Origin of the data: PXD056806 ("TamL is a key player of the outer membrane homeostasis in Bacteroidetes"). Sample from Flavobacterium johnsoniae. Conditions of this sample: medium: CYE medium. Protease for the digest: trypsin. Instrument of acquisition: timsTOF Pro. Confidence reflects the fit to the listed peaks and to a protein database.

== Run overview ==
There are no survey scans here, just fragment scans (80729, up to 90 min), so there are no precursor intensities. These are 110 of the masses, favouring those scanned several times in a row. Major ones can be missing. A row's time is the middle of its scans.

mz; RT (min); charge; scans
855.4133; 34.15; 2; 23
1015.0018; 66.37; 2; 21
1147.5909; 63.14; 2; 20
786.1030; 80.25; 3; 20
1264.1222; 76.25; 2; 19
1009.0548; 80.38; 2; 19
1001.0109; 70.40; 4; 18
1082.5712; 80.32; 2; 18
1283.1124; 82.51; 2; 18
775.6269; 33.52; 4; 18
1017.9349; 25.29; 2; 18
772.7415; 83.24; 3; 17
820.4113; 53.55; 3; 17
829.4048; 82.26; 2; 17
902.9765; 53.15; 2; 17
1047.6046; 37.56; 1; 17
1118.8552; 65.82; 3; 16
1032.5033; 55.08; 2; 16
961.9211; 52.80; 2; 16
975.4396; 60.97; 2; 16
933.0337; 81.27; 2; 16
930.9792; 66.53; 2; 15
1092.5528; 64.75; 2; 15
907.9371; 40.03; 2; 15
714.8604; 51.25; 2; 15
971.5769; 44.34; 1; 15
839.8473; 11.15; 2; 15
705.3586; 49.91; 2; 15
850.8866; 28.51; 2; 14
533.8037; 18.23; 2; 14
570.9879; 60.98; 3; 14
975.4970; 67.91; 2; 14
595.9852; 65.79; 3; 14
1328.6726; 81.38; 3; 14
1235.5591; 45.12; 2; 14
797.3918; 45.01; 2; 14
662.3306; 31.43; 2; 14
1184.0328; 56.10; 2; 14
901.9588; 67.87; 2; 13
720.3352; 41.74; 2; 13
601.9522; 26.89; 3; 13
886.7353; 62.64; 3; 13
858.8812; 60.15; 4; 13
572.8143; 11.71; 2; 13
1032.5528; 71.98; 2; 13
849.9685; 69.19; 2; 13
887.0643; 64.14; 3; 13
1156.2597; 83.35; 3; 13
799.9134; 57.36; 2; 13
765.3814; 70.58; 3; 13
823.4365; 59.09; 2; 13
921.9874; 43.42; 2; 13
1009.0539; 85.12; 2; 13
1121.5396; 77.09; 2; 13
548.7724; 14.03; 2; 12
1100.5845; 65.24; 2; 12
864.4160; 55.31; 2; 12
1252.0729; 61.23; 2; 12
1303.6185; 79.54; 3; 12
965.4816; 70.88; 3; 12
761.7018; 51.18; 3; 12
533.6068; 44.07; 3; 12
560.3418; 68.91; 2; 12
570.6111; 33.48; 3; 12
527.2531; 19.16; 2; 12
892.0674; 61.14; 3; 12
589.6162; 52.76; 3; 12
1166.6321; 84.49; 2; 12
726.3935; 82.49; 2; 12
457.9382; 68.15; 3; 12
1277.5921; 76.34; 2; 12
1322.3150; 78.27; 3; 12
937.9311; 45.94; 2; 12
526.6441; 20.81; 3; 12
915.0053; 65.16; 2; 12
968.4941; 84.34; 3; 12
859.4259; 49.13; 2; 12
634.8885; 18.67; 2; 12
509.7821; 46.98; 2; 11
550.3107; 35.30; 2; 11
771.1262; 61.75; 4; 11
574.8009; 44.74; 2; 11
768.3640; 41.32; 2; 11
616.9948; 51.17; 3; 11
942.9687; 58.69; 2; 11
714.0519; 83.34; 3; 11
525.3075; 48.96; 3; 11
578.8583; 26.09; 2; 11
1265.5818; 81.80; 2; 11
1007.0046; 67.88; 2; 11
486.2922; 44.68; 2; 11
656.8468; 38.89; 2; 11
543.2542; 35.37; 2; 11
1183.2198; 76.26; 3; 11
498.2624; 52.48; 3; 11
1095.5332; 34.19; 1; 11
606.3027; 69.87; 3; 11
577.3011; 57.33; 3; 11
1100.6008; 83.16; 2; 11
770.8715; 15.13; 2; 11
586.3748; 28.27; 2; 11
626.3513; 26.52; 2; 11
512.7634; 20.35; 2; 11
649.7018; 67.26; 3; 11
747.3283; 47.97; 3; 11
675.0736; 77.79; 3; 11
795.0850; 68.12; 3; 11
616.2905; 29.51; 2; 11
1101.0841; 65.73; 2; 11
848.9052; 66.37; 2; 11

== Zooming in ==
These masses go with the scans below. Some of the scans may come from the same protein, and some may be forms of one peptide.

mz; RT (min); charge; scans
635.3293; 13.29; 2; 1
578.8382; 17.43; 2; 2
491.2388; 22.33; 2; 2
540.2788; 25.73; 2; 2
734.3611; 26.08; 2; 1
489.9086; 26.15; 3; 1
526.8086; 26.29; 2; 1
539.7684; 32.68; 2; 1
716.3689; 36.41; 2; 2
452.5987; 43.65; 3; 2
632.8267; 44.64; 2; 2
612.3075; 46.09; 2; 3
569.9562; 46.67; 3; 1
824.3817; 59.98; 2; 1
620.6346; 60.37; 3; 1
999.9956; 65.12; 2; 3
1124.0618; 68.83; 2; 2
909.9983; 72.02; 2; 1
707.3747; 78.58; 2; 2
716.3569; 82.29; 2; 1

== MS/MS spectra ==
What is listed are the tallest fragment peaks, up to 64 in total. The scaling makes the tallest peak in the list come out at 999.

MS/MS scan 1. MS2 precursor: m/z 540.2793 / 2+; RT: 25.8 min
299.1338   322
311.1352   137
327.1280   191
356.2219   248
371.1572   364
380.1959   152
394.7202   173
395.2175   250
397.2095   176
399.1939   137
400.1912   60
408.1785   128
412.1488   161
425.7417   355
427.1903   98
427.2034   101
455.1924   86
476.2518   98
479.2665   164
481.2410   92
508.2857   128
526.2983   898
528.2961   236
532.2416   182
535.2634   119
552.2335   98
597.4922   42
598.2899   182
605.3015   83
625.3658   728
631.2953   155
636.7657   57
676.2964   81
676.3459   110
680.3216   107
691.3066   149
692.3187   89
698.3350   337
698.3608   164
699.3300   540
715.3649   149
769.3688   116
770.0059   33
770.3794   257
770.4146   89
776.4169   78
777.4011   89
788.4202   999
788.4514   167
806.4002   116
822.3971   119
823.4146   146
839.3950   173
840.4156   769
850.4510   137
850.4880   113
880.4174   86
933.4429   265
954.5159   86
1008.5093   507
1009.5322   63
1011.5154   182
What it could be:
1. AGYYVHIEK, near certain, 99%
Explained peaks:
- y6++, 394.7202
- b4, 455.1924
- y7++, 476.2518
- y4-H2O, 508.2857
- y4, 526.2983
- y5, 625.3658
- b6, 691.3066
- y6-H2O, 770.4146
- y6, 788.4202
- b8, 933.4429
- y8, 1008.5093

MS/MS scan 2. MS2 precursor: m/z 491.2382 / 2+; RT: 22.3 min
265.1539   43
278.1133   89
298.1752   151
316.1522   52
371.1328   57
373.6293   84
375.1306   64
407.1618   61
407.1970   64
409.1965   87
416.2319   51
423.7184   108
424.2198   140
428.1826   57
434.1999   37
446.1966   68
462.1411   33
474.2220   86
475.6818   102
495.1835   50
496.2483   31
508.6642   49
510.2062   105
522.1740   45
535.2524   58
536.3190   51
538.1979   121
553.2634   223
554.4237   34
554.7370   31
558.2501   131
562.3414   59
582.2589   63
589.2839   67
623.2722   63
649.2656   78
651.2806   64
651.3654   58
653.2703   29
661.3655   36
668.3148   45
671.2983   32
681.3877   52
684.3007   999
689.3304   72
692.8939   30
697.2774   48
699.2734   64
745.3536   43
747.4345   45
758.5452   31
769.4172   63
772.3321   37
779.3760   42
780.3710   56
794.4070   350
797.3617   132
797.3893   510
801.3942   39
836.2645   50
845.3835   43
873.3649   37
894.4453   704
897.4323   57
What it could be:
1. SPIMENYK, near certain, 99%
Explained peaks:
- internal-NY, 278.1133
- b3, 298.1752
- y3-NH3, 407.1970
- y3, 424.2198
- y4-H2O, 535.2524
- internal-MENY, 538.1979
- y4, 553.2634
- b5, 558.2501
- y5, 684.3007
- y6-H2O, 779.3760
- y6-NH3, 780.3710
- y6, 797.3893
- y7, 894.4453

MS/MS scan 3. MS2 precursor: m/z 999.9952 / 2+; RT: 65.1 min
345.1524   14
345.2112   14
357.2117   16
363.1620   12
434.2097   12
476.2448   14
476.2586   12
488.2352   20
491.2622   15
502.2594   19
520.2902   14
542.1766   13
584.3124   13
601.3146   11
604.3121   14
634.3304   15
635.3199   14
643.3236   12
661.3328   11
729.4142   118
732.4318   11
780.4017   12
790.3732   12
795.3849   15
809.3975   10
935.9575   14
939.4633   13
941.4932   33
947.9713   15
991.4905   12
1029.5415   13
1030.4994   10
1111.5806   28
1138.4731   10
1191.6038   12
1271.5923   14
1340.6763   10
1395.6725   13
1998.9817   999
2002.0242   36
What it could be:
1. GASFIAGGFYSPDPEDLKK, very likely, 90%
Explained peaks:
- b4-H2O, 345.1524
- b4, 363.1620
- b5, 476.2448
- b7, 604.3121
- b8-H2O, 643.3236
- b8, 661.3328
- y6, 729.4142
- b9-H2O, 790.3732
- y17++, 935.9575
- y8, 941.4932
- precursor-NH3++, 991.4905
- y10, 1191.6038
- y12, 1395.6725
- precursor, 1998.9817

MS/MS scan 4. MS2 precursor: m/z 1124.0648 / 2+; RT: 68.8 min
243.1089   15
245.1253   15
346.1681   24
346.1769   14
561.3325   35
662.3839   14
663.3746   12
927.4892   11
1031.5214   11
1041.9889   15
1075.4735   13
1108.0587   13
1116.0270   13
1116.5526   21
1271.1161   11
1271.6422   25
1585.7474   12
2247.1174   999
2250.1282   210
What it could be:
1. NAGYSIDEELKTTYTPFVAK, toss-up, 60%
Explained peaks:
- b3, 243.1089
- y5, 561.3325
- y6, 662.3839
- y18++, 1031.5214
- b19-H2O++, 1041.9889
- b10-NH3, 1075.4735
- b14, 1585.7474
- precursor, 2247.1174

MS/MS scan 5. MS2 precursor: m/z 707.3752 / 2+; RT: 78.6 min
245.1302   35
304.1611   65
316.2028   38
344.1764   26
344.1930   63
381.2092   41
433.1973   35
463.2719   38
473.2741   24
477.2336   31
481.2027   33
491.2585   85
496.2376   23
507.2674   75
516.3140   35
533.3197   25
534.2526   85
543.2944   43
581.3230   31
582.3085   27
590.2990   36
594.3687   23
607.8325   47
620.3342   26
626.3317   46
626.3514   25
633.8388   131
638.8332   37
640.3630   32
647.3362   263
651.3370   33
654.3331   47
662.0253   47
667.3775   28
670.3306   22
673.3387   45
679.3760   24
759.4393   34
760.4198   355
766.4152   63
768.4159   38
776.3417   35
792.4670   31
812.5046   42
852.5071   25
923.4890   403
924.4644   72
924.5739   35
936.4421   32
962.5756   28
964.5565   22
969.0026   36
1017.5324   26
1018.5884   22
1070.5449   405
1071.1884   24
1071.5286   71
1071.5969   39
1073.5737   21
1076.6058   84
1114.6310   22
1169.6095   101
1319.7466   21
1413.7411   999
What it could be:
1. FPVFYILTEER, near certain, 99%
Explained peaks:
- b2, 245.1302
- y2, 304.1611
- a3, 316.2028
- b3, 344.1930
- y3, 433.1973
- a4, 463.2719
- b4, 491.2585
- y4, 534.2526
- a5, 626.3317
- y10++, 633.8388
- y5, 647.3362
- b5, 654.3331
- y6, 760.4198
- y7, 923.4890
- y8, 1070.5449
- y9, 1169.6095
- precursor, 1413.7411

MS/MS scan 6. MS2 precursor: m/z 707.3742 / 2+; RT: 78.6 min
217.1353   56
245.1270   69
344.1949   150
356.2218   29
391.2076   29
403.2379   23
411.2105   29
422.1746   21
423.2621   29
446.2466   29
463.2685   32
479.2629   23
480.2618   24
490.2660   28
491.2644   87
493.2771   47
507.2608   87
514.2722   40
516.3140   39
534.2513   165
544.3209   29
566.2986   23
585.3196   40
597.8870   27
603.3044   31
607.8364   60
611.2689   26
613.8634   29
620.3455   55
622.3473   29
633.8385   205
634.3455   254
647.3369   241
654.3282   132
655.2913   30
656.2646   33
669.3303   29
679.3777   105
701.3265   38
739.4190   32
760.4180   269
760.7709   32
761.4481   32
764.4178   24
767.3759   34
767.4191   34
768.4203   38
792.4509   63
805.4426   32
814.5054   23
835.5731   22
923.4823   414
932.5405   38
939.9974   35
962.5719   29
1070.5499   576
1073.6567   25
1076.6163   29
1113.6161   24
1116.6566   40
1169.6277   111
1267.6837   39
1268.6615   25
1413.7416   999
The same precursor as scan 5 and at about the same time. Shared peaks include that scan's b5, y4, y5, y6, y7, y8, y9 and y10++.
What it could be:
1. FPVFYILTEER, near certain, 99%
Explained peaks:
- a2, 217.1353
- b2, 245.1270
- b3, 344.1949
- a4, 463.2685
- b4, 491.2644
- internal-PVFY, 507.2608
- y4, 534.2513
- y9++, 585.3196
- internal-PVFYI, 620.3455
- y10++, 633.8385
- y10++ isotope, 634.3455
- y5, 647.3369
- b5, 654.3282
- a6, 739.4190
- y6, 760.4180
- b6, 767.4191
- y7, 923.4823
- y8, 1070.5499
- y9, 1169.6277
- precursor, 1413.7416

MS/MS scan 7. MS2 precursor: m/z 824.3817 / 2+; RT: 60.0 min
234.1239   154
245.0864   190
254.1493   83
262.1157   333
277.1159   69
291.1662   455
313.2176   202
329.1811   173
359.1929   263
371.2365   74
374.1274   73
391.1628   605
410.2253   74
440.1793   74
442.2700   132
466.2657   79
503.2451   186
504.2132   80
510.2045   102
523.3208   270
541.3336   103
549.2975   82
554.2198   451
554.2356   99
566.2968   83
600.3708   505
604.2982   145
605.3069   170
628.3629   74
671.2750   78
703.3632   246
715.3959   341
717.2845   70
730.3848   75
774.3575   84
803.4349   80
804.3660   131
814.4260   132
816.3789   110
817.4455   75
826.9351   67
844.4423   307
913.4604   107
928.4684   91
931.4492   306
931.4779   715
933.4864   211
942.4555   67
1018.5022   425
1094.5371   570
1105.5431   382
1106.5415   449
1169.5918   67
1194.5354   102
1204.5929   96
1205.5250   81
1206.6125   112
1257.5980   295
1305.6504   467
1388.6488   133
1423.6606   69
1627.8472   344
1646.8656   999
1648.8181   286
What it could be:
1. NFEYYSEDPLVSGK, near certain, 99%
Explained peaks:
- a2, 234.1239
- b2, 262.1157
- y3, 291.1662
- b3-NH3, 374.1274
- b3, 391.1628
- internal-FEY, 440.1793
- b4, 554.2198
- y6, 600.3708
- y7, 715.3959
- b5, 717.2845
- y8, 844.4423
- y9-H2O, 913.4604
- y9, 931.4779
- y10, 1094.5371
- y11, 1257.5980
Likely also present: GLGITVSSEVVTGSPDK, 2+, precursor 823.43. Ions: y3 359.1929, y5 503.2451, b6 541.3336, b7 628.3629, y7 703.3632, y10 1018.5022, y11 1105.5431, y13 1305.6504

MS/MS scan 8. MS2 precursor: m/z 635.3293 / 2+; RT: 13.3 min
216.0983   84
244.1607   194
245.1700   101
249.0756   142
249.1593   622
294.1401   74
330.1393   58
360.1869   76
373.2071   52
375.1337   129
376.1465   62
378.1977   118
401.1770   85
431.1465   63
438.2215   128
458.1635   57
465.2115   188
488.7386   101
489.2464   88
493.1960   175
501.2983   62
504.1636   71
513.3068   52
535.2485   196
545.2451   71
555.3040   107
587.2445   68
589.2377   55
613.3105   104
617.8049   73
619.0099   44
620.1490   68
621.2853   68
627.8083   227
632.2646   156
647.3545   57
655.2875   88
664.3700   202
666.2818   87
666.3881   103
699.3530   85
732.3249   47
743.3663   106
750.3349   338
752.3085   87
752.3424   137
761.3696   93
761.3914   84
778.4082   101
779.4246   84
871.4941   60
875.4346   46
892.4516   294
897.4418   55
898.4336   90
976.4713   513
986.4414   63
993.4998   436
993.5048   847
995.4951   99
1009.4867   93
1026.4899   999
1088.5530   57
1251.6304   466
What it could be:
1. YITNNYKEPK, near certain, 99%
Explained peaks:
- internal-TN, 216.0983
- a2, 249.1593
- internal-TNN, 330.1393
- b3-H2O, 360.1869
- y3, 373.2071
- b3, 378.1977
- y7-NH3++, 438.2215
- y8-NH3++, 488.7386
- y4, 501.2983
- internal-NYKE, 535.2485
- y5, 664.3700
- y6-NH3, 761.3914
- y6, 778.4082
- y7-NH3, 875.4346
- y7, 892.4516
- b7, 897.4418
- y8-NH3, 976.4713
- y8, 993.4998
- b8, 1026.4899

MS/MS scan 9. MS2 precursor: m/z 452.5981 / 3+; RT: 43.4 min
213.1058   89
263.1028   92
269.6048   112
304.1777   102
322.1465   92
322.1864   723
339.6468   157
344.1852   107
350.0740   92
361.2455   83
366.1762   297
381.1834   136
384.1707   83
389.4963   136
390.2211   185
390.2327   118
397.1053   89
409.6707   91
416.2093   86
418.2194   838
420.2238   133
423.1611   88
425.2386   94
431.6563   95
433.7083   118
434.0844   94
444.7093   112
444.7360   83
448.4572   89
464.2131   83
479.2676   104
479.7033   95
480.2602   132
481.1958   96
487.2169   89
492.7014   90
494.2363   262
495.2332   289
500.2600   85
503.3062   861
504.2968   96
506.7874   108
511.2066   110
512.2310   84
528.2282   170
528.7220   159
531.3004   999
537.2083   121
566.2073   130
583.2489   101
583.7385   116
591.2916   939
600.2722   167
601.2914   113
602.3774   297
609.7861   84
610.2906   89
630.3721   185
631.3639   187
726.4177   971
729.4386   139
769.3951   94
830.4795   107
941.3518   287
What it could be:
1. RFNLVVEHITK, near certain, 99%
Explained peaks:
- b2, 304.1777
- y3, 361.2455
- internal-VEH, 366.1762
- a3, 390.2211
- b3, 418.2194
- a4, 503.3062
- b4, 531.3004
- a5, 602.3774
- b5, 630.3721
- y6, 726.4177
- b6, 729.4386

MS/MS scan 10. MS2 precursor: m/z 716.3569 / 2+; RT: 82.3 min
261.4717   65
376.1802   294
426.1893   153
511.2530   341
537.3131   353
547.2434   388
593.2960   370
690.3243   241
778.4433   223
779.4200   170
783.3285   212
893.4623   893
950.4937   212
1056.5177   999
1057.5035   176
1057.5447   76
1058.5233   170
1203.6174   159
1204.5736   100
What it could be:
1. IDFYDLEEFLK, very likely, 90%
Explained peaks:
- b3, 376.1802
- y9-H2O++, 593.2960
- y6, 778.4433
- y7, 893.4623
- y8, 1056.5177

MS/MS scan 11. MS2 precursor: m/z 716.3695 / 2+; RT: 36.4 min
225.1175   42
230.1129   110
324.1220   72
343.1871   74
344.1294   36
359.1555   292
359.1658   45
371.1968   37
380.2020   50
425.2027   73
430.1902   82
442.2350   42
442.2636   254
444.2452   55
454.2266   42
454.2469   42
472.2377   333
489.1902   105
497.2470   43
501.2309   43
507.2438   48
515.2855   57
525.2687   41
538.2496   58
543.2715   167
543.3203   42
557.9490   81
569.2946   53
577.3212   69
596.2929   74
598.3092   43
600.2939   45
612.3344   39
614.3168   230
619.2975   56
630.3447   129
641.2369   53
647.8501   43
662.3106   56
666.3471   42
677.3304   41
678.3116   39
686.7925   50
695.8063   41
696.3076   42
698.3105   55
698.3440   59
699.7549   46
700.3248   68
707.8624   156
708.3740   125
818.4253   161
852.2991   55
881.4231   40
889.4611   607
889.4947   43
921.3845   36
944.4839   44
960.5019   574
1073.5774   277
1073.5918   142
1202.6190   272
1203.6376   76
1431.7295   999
What it could be:
1. KDDINQLMNNVK, toss-up, 60%
Explained peaks:
- b3, 359.1555
- a4, 444.2452
- b4-H2O, 454.2266
- b4, 472.2377
- precursor-NH3++, 707.8624
- y8, 960.5019
- y9, 1073.5774
- precursor, 1431.7295

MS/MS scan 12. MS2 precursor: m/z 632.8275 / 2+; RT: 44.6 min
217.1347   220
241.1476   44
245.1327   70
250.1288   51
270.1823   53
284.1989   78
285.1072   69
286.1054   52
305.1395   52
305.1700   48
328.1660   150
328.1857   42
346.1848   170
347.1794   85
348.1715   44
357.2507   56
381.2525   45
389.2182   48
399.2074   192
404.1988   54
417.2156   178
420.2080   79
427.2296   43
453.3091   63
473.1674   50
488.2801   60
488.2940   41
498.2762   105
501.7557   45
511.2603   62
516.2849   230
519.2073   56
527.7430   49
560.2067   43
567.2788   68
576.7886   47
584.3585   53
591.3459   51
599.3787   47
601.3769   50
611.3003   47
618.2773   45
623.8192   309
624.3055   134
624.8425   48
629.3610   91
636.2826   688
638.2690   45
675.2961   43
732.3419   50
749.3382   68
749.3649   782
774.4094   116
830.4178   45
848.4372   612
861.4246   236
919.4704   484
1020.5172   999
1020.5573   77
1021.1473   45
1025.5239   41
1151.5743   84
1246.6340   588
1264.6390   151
What it could be:
1. LMTAVITDDASK, near certain, 99%
Explained peaks:
- a2, 217.1347
- b2, 245.1327
- internal-AVI, 284.1989
- b3-H2O, 328.1660
- a4, 389.2182
- b4-H2O, 399.2074
- b4, 417.2156
- y4, 420.2080
- b5-H2O, 498.2762
- y10-H2O++, 501.7557
- b5, 516.2849
- y11-H2O++, 567.2788
- a6, 601.3769
- y6-H2O, 618.2773
- precursor-H2O++, 623.8192
- precursor-NH3++, 624.3055
- b6, 629.3610
- y6, 636.2826
- y7-NH3, 732.3419
- y7, 749.3649
- y8-H2O, 830.4178
- y8, 848.4372
- y9, 919.4704
- y10, 1020.5172
- precursor, 1264.6390

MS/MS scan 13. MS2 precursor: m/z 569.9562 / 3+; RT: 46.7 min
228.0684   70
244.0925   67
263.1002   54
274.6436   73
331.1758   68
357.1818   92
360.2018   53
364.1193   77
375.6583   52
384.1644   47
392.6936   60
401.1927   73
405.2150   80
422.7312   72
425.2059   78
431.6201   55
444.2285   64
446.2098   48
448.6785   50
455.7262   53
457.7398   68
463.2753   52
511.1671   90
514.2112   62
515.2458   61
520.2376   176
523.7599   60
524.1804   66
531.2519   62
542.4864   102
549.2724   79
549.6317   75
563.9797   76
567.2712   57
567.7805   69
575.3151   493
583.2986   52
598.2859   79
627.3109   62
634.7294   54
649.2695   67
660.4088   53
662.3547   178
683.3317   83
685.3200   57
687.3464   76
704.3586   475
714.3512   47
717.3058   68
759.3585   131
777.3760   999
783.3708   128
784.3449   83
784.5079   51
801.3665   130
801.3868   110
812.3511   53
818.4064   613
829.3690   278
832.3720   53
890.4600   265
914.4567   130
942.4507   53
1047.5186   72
What it could be:
1. KEFGSLDINENNSLK, near certain, 99%
Explained peaks:
- internal-NE, 244.0925
- y7-NH3++, 401.1927
- b3, 405.2150
- b4-H2O, 444.2285
- y8-NH3++, 457.7398
- y9-NH3++, 515.2458
- y9++, 523.7599
- b5-H2O, 531.2519
- b5, 549.2724
- b10++, 567.2712
- y5, 575.3151
- b6, 662.3547
- y6, 704.3586
- b7-H2O, 759.3585
- b7, 777.3760
- y7-NH3, 801.3665
- y7, 818.4064
- b8, 890.4600
- y8-NH3, 914.4567

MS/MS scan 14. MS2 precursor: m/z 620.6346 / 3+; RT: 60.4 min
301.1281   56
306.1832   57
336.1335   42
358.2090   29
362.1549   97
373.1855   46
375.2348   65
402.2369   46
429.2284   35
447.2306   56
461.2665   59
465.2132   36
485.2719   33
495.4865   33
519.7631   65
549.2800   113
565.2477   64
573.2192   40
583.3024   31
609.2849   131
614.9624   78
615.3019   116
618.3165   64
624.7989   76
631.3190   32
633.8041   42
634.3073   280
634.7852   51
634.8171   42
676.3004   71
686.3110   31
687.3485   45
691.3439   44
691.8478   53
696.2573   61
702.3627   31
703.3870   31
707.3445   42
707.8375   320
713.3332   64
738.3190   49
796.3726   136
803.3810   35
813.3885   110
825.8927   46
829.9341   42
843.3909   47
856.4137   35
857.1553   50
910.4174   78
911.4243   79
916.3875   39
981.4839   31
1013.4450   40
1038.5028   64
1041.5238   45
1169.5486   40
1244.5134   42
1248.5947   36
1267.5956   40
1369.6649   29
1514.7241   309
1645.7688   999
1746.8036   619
What it could be:
1. LTMTFPMKYEDTPSAK, near certain, 99%
Explained peaks:
- y4, 402.2369
- b4, 447.2306
- y5-H2O, 485.2719
- y9++, 519.7631
- precursor-NH3+++, 614.9624
- precursor-NH3+++ isotope, 615.3019
- y6, 618.3165
- y11-H2O++, 624.7989
- y11++, 633.8041
- b6, 691.3439
- y12++, 707.3445
- y8, 910.4174
- y8 isotope, 911.4243
- y9, 1038.5028
- y10, 1169.5486
- y11-H2O, 1248.5947
- y13, 1514.7241
- y14, 1645.7688
- y15, 1746.8036

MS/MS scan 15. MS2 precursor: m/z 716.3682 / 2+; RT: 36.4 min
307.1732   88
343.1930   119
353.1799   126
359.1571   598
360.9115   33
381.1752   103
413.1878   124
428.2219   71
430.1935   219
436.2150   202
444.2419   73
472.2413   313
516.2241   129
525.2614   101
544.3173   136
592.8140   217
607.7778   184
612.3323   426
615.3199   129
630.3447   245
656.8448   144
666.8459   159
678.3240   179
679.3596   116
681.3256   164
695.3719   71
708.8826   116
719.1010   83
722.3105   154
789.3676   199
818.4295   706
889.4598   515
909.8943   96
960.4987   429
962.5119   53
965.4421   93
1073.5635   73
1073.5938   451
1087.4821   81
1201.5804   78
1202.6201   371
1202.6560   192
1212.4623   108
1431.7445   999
What it could be:
1. KDDINQLMNNVK, toss-up, 60%
Explained peaks:
- y3-NH3, 343.1930
- b3, 359.1571
- a4, 444.2419
- b4, 472.2413
- y8, 960.4987
- y9, 1073.5635

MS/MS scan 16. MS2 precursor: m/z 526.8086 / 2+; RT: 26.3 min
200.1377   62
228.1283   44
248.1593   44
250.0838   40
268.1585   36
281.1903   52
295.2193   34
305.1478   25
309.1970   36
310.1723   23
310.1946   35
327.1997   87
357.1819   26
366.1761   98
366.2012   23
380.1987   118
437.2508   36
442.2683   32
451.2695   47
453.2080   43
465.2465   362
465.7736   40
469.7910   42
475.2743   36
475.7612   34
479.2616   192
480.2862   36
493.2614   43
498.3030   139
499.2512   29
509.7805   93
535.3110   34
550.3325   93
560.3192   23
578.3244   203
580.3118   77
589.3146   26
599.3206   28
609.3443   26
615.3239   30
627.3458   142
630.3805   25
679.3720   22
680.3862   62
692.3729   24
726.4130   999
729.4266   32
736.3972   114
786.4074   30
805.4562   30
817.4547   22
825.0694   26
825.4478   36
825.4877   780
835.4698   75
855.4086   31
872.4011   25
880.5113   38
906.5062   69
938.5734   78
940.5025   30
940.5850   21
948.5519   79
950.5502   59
What it could be:
1. NLVVEHITK, near certain, 99%
Explained peaks:
- a2, 200.1377
- y2, 248.1593
- b3-H2O, 309.1970
- b3-NH3, 310.1723
- b3, 327.1997
- internal-VEH, 366.1761
- internal-VVEH, 465.2465
- y8++, 469.7910
- internal-VEHI, 479.2616
- y4-H2O, 480.2862
- y4, 498.3030
- y5-H2O, 609.3443
- y5, 627.3458
- b6, 692.3729
- y6, 726.4130
- b7, 805.4562
- y7, 825.4877
- b8, 906.5062
- y8, 938.5734

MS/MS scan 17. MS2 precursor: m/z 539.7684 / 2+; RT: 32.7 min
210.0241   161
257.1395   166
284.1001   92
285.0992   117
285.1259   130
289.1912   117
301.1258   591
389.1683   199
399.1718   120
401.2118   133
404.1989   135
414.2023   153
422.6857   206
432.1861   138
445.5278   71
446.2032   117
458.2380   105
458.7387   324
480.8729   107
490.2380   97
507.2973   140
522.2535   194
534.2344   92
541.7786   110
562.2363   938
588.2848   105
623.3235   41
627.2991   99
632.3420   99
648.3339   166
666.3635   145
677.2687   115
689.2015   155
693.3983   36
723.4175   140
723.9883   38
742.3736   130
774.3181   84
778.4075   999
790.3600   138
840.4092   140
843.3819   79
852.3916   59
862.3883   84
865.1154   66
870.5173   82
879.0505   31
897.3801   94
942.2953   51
What it could be:
1. YHFNIDAAK, near certain, 99%
Explained peaks:
- y3, 289.1912
- b2, 301.1258
- b7-NH3++, 422.6857
- y8++, 458.2380
- b4, 562.2363
- y7, 778.4075
- b6, 790.3600
- b7-H2O, 843.3819

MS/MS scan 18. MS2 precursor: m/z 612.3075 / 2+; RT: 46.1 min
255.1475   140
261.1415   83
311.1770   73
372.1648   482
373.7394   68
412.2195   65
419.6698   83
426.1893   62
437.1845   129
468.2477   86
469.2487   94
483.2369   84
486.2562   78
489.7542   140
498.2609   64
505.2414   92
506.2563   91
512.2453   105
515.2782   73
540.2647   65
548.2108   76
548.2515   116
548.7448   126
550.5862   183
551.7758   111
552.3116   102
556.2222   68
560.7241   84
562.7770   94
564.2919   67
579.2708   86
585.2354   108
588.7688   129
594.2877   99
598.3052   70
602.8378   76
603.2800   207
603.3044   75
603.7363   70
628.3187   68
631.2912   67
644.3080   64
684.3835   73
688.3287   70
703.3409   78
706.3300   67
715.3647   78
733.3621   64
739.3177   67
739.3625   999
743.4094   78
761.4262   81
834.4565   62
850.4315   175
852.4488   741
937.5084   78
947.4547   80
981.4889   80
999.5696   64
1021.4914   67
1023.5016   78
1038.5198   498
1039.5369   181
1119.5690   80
What it could be:
1. NAWIAEAGTYK, very likely, 90%
Explained peaks:
- y5-H2O++, 261.1415
- b3, 372.1648
- y4, 468.2477
- precursor-H2O++, 603.3044
- y7, 739.3625
- y8, 852.4488
- y9-NH3, 1021.4914
- y9, 1038.5198

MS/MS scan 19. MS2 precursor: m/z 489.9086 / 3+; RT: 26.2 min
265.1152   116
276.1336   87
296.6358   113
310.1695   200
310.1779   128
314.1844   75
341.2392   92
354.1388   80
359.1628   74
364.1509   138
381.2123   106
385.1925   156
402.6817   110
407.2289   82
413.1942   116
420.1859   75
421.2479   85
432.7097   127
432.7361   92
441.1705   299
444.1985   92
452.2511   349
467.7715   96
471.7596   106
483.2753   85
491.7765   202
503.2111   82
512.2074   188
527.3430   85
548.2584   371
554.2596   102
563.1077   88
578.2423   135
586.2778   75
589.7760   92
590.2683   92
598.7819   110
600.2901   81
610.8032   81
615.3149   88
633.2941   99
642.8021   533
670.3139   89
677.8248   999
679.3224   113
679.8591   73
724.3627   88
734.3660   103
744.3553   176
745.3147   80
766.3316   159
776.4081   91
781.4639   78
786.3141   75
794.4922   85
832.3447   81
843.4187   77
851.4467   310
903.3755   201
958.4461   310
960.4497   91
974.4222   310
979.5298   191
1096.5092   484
What it could be:
1. LASTHDVEYAAYK, near certain, 99%
Explained peaks:
- y2, 310.1779
- internal-THD, 354.1388
- internal-EYA, 364.1509
- y3, 381.2123
- internal-STHD, 441.1705
- y4, 452.2511
- y9++, 548.2584
- y10-H2O++, 589.7760
- y10-NH3++, 590.2683
- y10++, 598.7819
- y5, 615.3149
- y11-H2O++, 633.2941
- y12++, 677.8248
- b7, 724.3627
- y6, 744.3553
- y7, 843.4187
- y8, 958.4461

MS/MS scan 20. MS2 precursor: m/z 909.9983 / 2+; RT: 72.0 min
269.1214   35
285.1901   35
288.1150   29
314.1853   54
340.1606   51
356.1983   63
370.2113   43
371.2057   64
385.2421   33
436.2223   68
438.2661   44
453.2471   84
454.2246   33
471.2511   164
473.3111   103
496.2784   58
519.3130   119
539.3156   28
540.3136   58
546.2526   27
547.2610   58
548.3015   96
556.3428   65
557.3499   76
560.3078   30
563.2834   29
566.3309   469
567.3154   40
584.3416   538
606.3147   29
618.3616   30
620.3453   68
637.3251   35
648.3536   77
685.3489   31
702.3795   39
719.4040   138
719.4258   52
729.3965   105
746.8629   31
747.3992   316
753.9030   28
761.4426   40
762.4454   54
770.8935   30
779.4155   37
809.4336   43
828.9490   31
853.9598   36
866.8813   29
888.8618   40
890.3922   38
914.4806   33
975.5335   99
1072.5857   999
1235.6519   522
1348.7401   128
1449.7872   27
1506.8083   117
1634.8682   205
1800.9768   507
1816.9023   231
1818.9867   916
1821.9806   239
What it could be:
1. LAQGTIYPDVIESVSVK, near certain, 99%
Explained peaks:
- a3, 285.1901
- b4, 370.2113
- b5-H2O, 453.2471
- b5-NH3, 454.2246
- b5, 471.2511
- y5, 519.3130
- a6, 556.3428
- b6-H2O, 566.3309
- b6-NH3, 567.3154
- b6, 584.3416
- y6, 648.3536
- a7, 719.4040
- b7-H2O, 729.3965
- b7, 747.3992
- y14++, 753.9030
- y7, 761.4426
- y15-NH3++, 809.4336
- y9, 975.5335
- y10, 1072.5857
- y11, 1235.6519
- y12, 1348.7401
- y13, 1449.7872
- y14, 1506.8083
- y15, 1634.8682
- precursor, 1818.9867

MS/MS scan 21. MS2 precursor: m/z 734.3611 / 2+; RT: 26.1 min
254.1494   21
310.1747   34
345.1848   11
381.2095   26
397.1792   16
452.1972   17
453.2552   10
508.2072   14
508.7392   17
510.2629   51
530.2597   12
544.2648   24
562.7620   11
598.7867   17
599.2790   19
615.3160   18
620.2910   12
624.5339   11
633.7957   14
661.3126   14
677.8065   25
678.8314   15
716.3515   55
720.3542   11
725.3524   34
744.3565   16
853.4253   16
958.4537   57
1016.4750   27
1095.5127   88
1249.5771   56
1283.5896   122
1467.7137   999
The same neutral mass as scan 19, at another charge and at about the same time. The peaks in common include scan 19's y2, y3, y5, y6, y8 and y10++.
What it could be:
1. LASTHDVEYAAYK, near certain, 99%
Explained peaks:
- b3-H2O, 254.1494
- y2, 310.1747
- y3, 381.2095
- b9++, 508.7392
- b5, 510.2629
- b10++, 544.2648
- y10++, 598.7867
- y5, 615.3160
- y11-NH3++, 633.7957
- b12++, 661.3126
- y12++, 677.8065
- precursor-H2O++, 725.3524
- y6, 744.3565
- y8, 958.4537
- b9, 1016.4750
- y9, 1095.5127
- y11, 1283.5896
- precursor, 1467.7137

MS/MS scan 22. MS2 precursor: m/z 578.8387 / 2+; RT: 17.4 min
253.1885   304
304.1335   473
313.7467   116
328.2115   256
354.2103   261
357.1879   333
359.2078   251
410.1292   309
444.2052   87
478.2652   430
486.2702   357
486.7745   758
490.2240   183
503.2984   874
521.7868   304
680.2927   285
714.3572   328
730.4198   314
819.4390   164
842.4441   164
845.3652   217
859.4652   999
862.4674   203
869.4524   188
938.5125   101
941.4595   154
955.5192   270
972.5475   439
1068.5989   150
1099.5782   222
What it could be:
1. AIIENINNKK, very likely, 90%
Explained peaks:
- internal-NNK, 357.1879
- y8-NH3++, 478.2652
- y4-NH3, 486.2702
- y8++, 486.7745
- y4, 503.2984
- y6, 730.4198
- y7-NH3, 842.4441
- y7, 859.4652
- y8-NH3, 955.5192
- y8, 972.5475
- y9-NH3, 1068.5989

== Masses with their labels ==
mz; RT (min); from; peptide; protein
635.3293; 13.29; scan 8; YITNNYKEPK; RagB/SusD domain protein (A5FFU9)
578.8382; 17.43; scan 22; AIIENINNKK; Candidate beta-glucosidase Glycoside hydrolase family 3 (A5FEF5)
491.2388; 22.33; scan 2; SPIMENYK; Candidate beta-glucosidase Glycoside hydrolase family 3 (A5FEF5)
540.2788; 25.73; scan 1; AGYYVHIEK; TIGR02453 family protein (A5FNG1)
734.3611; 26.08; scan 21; LASTHDVEYAAYK; guaA
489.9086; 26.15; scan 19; LASTHDVEYAAYK; guaA
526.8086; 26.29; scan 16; NLVVEHITK; RagB/SusD domain protein (A5FFU9)
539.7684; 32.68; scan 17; YHFNIDAAK; RagB/SusD domain protein (A5FFU9)
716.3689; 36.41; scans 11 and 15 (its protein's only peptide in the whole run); KDDINQLMNNVK (uncertain); RiboL-PSP-HEPN domain-containing protein (A5FDU6), if the peptide is right (rests on one peptide)
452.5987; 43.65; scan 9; RFNLVVEHITK; RagB/SusD domain protein (A5FFU9)
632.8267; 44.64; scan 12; LMTAVITDDASK; Transcriptional regulator, MarR family with acetyltransferase activity (A0A1M5QMD6)
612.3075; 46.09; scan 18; NAWIAEAGTYK; Candidate beta-glucosidase Glycoside hydrolase family 3 (A5FEF5)
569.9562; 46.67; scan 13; KEFGSLDINENNSLK; TIGR02453 family protein (A5FNG1)
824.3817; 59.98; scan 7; NFEYYSEDPLVSGK; Candidate beta-glucosidase Glycoside hydrolase family 3 (A5FEF5)
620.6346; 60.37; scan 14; LTMTFPMKYEDTPSAK; Candidate beta-glucosidase Glycoside hydrolase family 3 (A5FEF5)
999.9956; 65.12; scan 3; GASFIAGGFYSPDPEDLKK; TIGR02453 family protein (A5FNG1)
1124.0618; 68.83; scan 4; NAGYSIDEELKTTYTPFVAK (uncertain); Candidate beta-glucosidase Glycoside hydrolase family 3 (A5FEF5), if the peptide is right
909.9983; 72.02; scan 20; LAQGTIYPDVIESVSVK; guaA
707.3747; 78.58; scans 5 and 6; FPVFYILTEER; Transcriptional regulator, MarR family with acetyltransferase activity (A0A1M5QMD6)
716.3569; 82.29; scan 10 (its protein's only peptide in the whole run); IDFYDLEEFLK; DUF4393 domain-containing protein (A5FDZ0) (rests on one peptide)

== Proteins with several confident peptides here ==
- Scans 1, 3 and 13: 3 peptides of TIGR02453 family protein (Fjoh_0215, A5FNG1). These scans cover residues 97-124 and 147-161 of its 225 residues.
- Scans 2, 7, 14, 18 and 22: 5 peptides of Candidate beta-glucosidase Glycoside hydrolase family 3 (Fjoh_3392, A5FEF5). These scans cover residues 200-213, 350-359, 379-386, 615-630 and 762-772 of its 814 residues. Scan 4 may belong here too.
- Scans 5, 6 and 12: 2 peptides of Transcriptional regulator, MarR family with acetyltransferase activity (SAMN05444388_10775, A0A1M5QMD6). These scans cover residues 18-29 and 43-53 of its 294 residues.
- Scans 8, 9, 16 and 17: 4 peptides of RagB/SusD domain protein (Fjoh_2893, A5FFU9). These scans cover residues 195-213 and 446-456 of its 492 residues.
- Scans 19, 20 and 21: 2 peptides of GMP synthase [glutamine-hydrolyzing] (guaA, A5FHB4). These scans cover residues 143-155 and 317-333 of its 509 residues.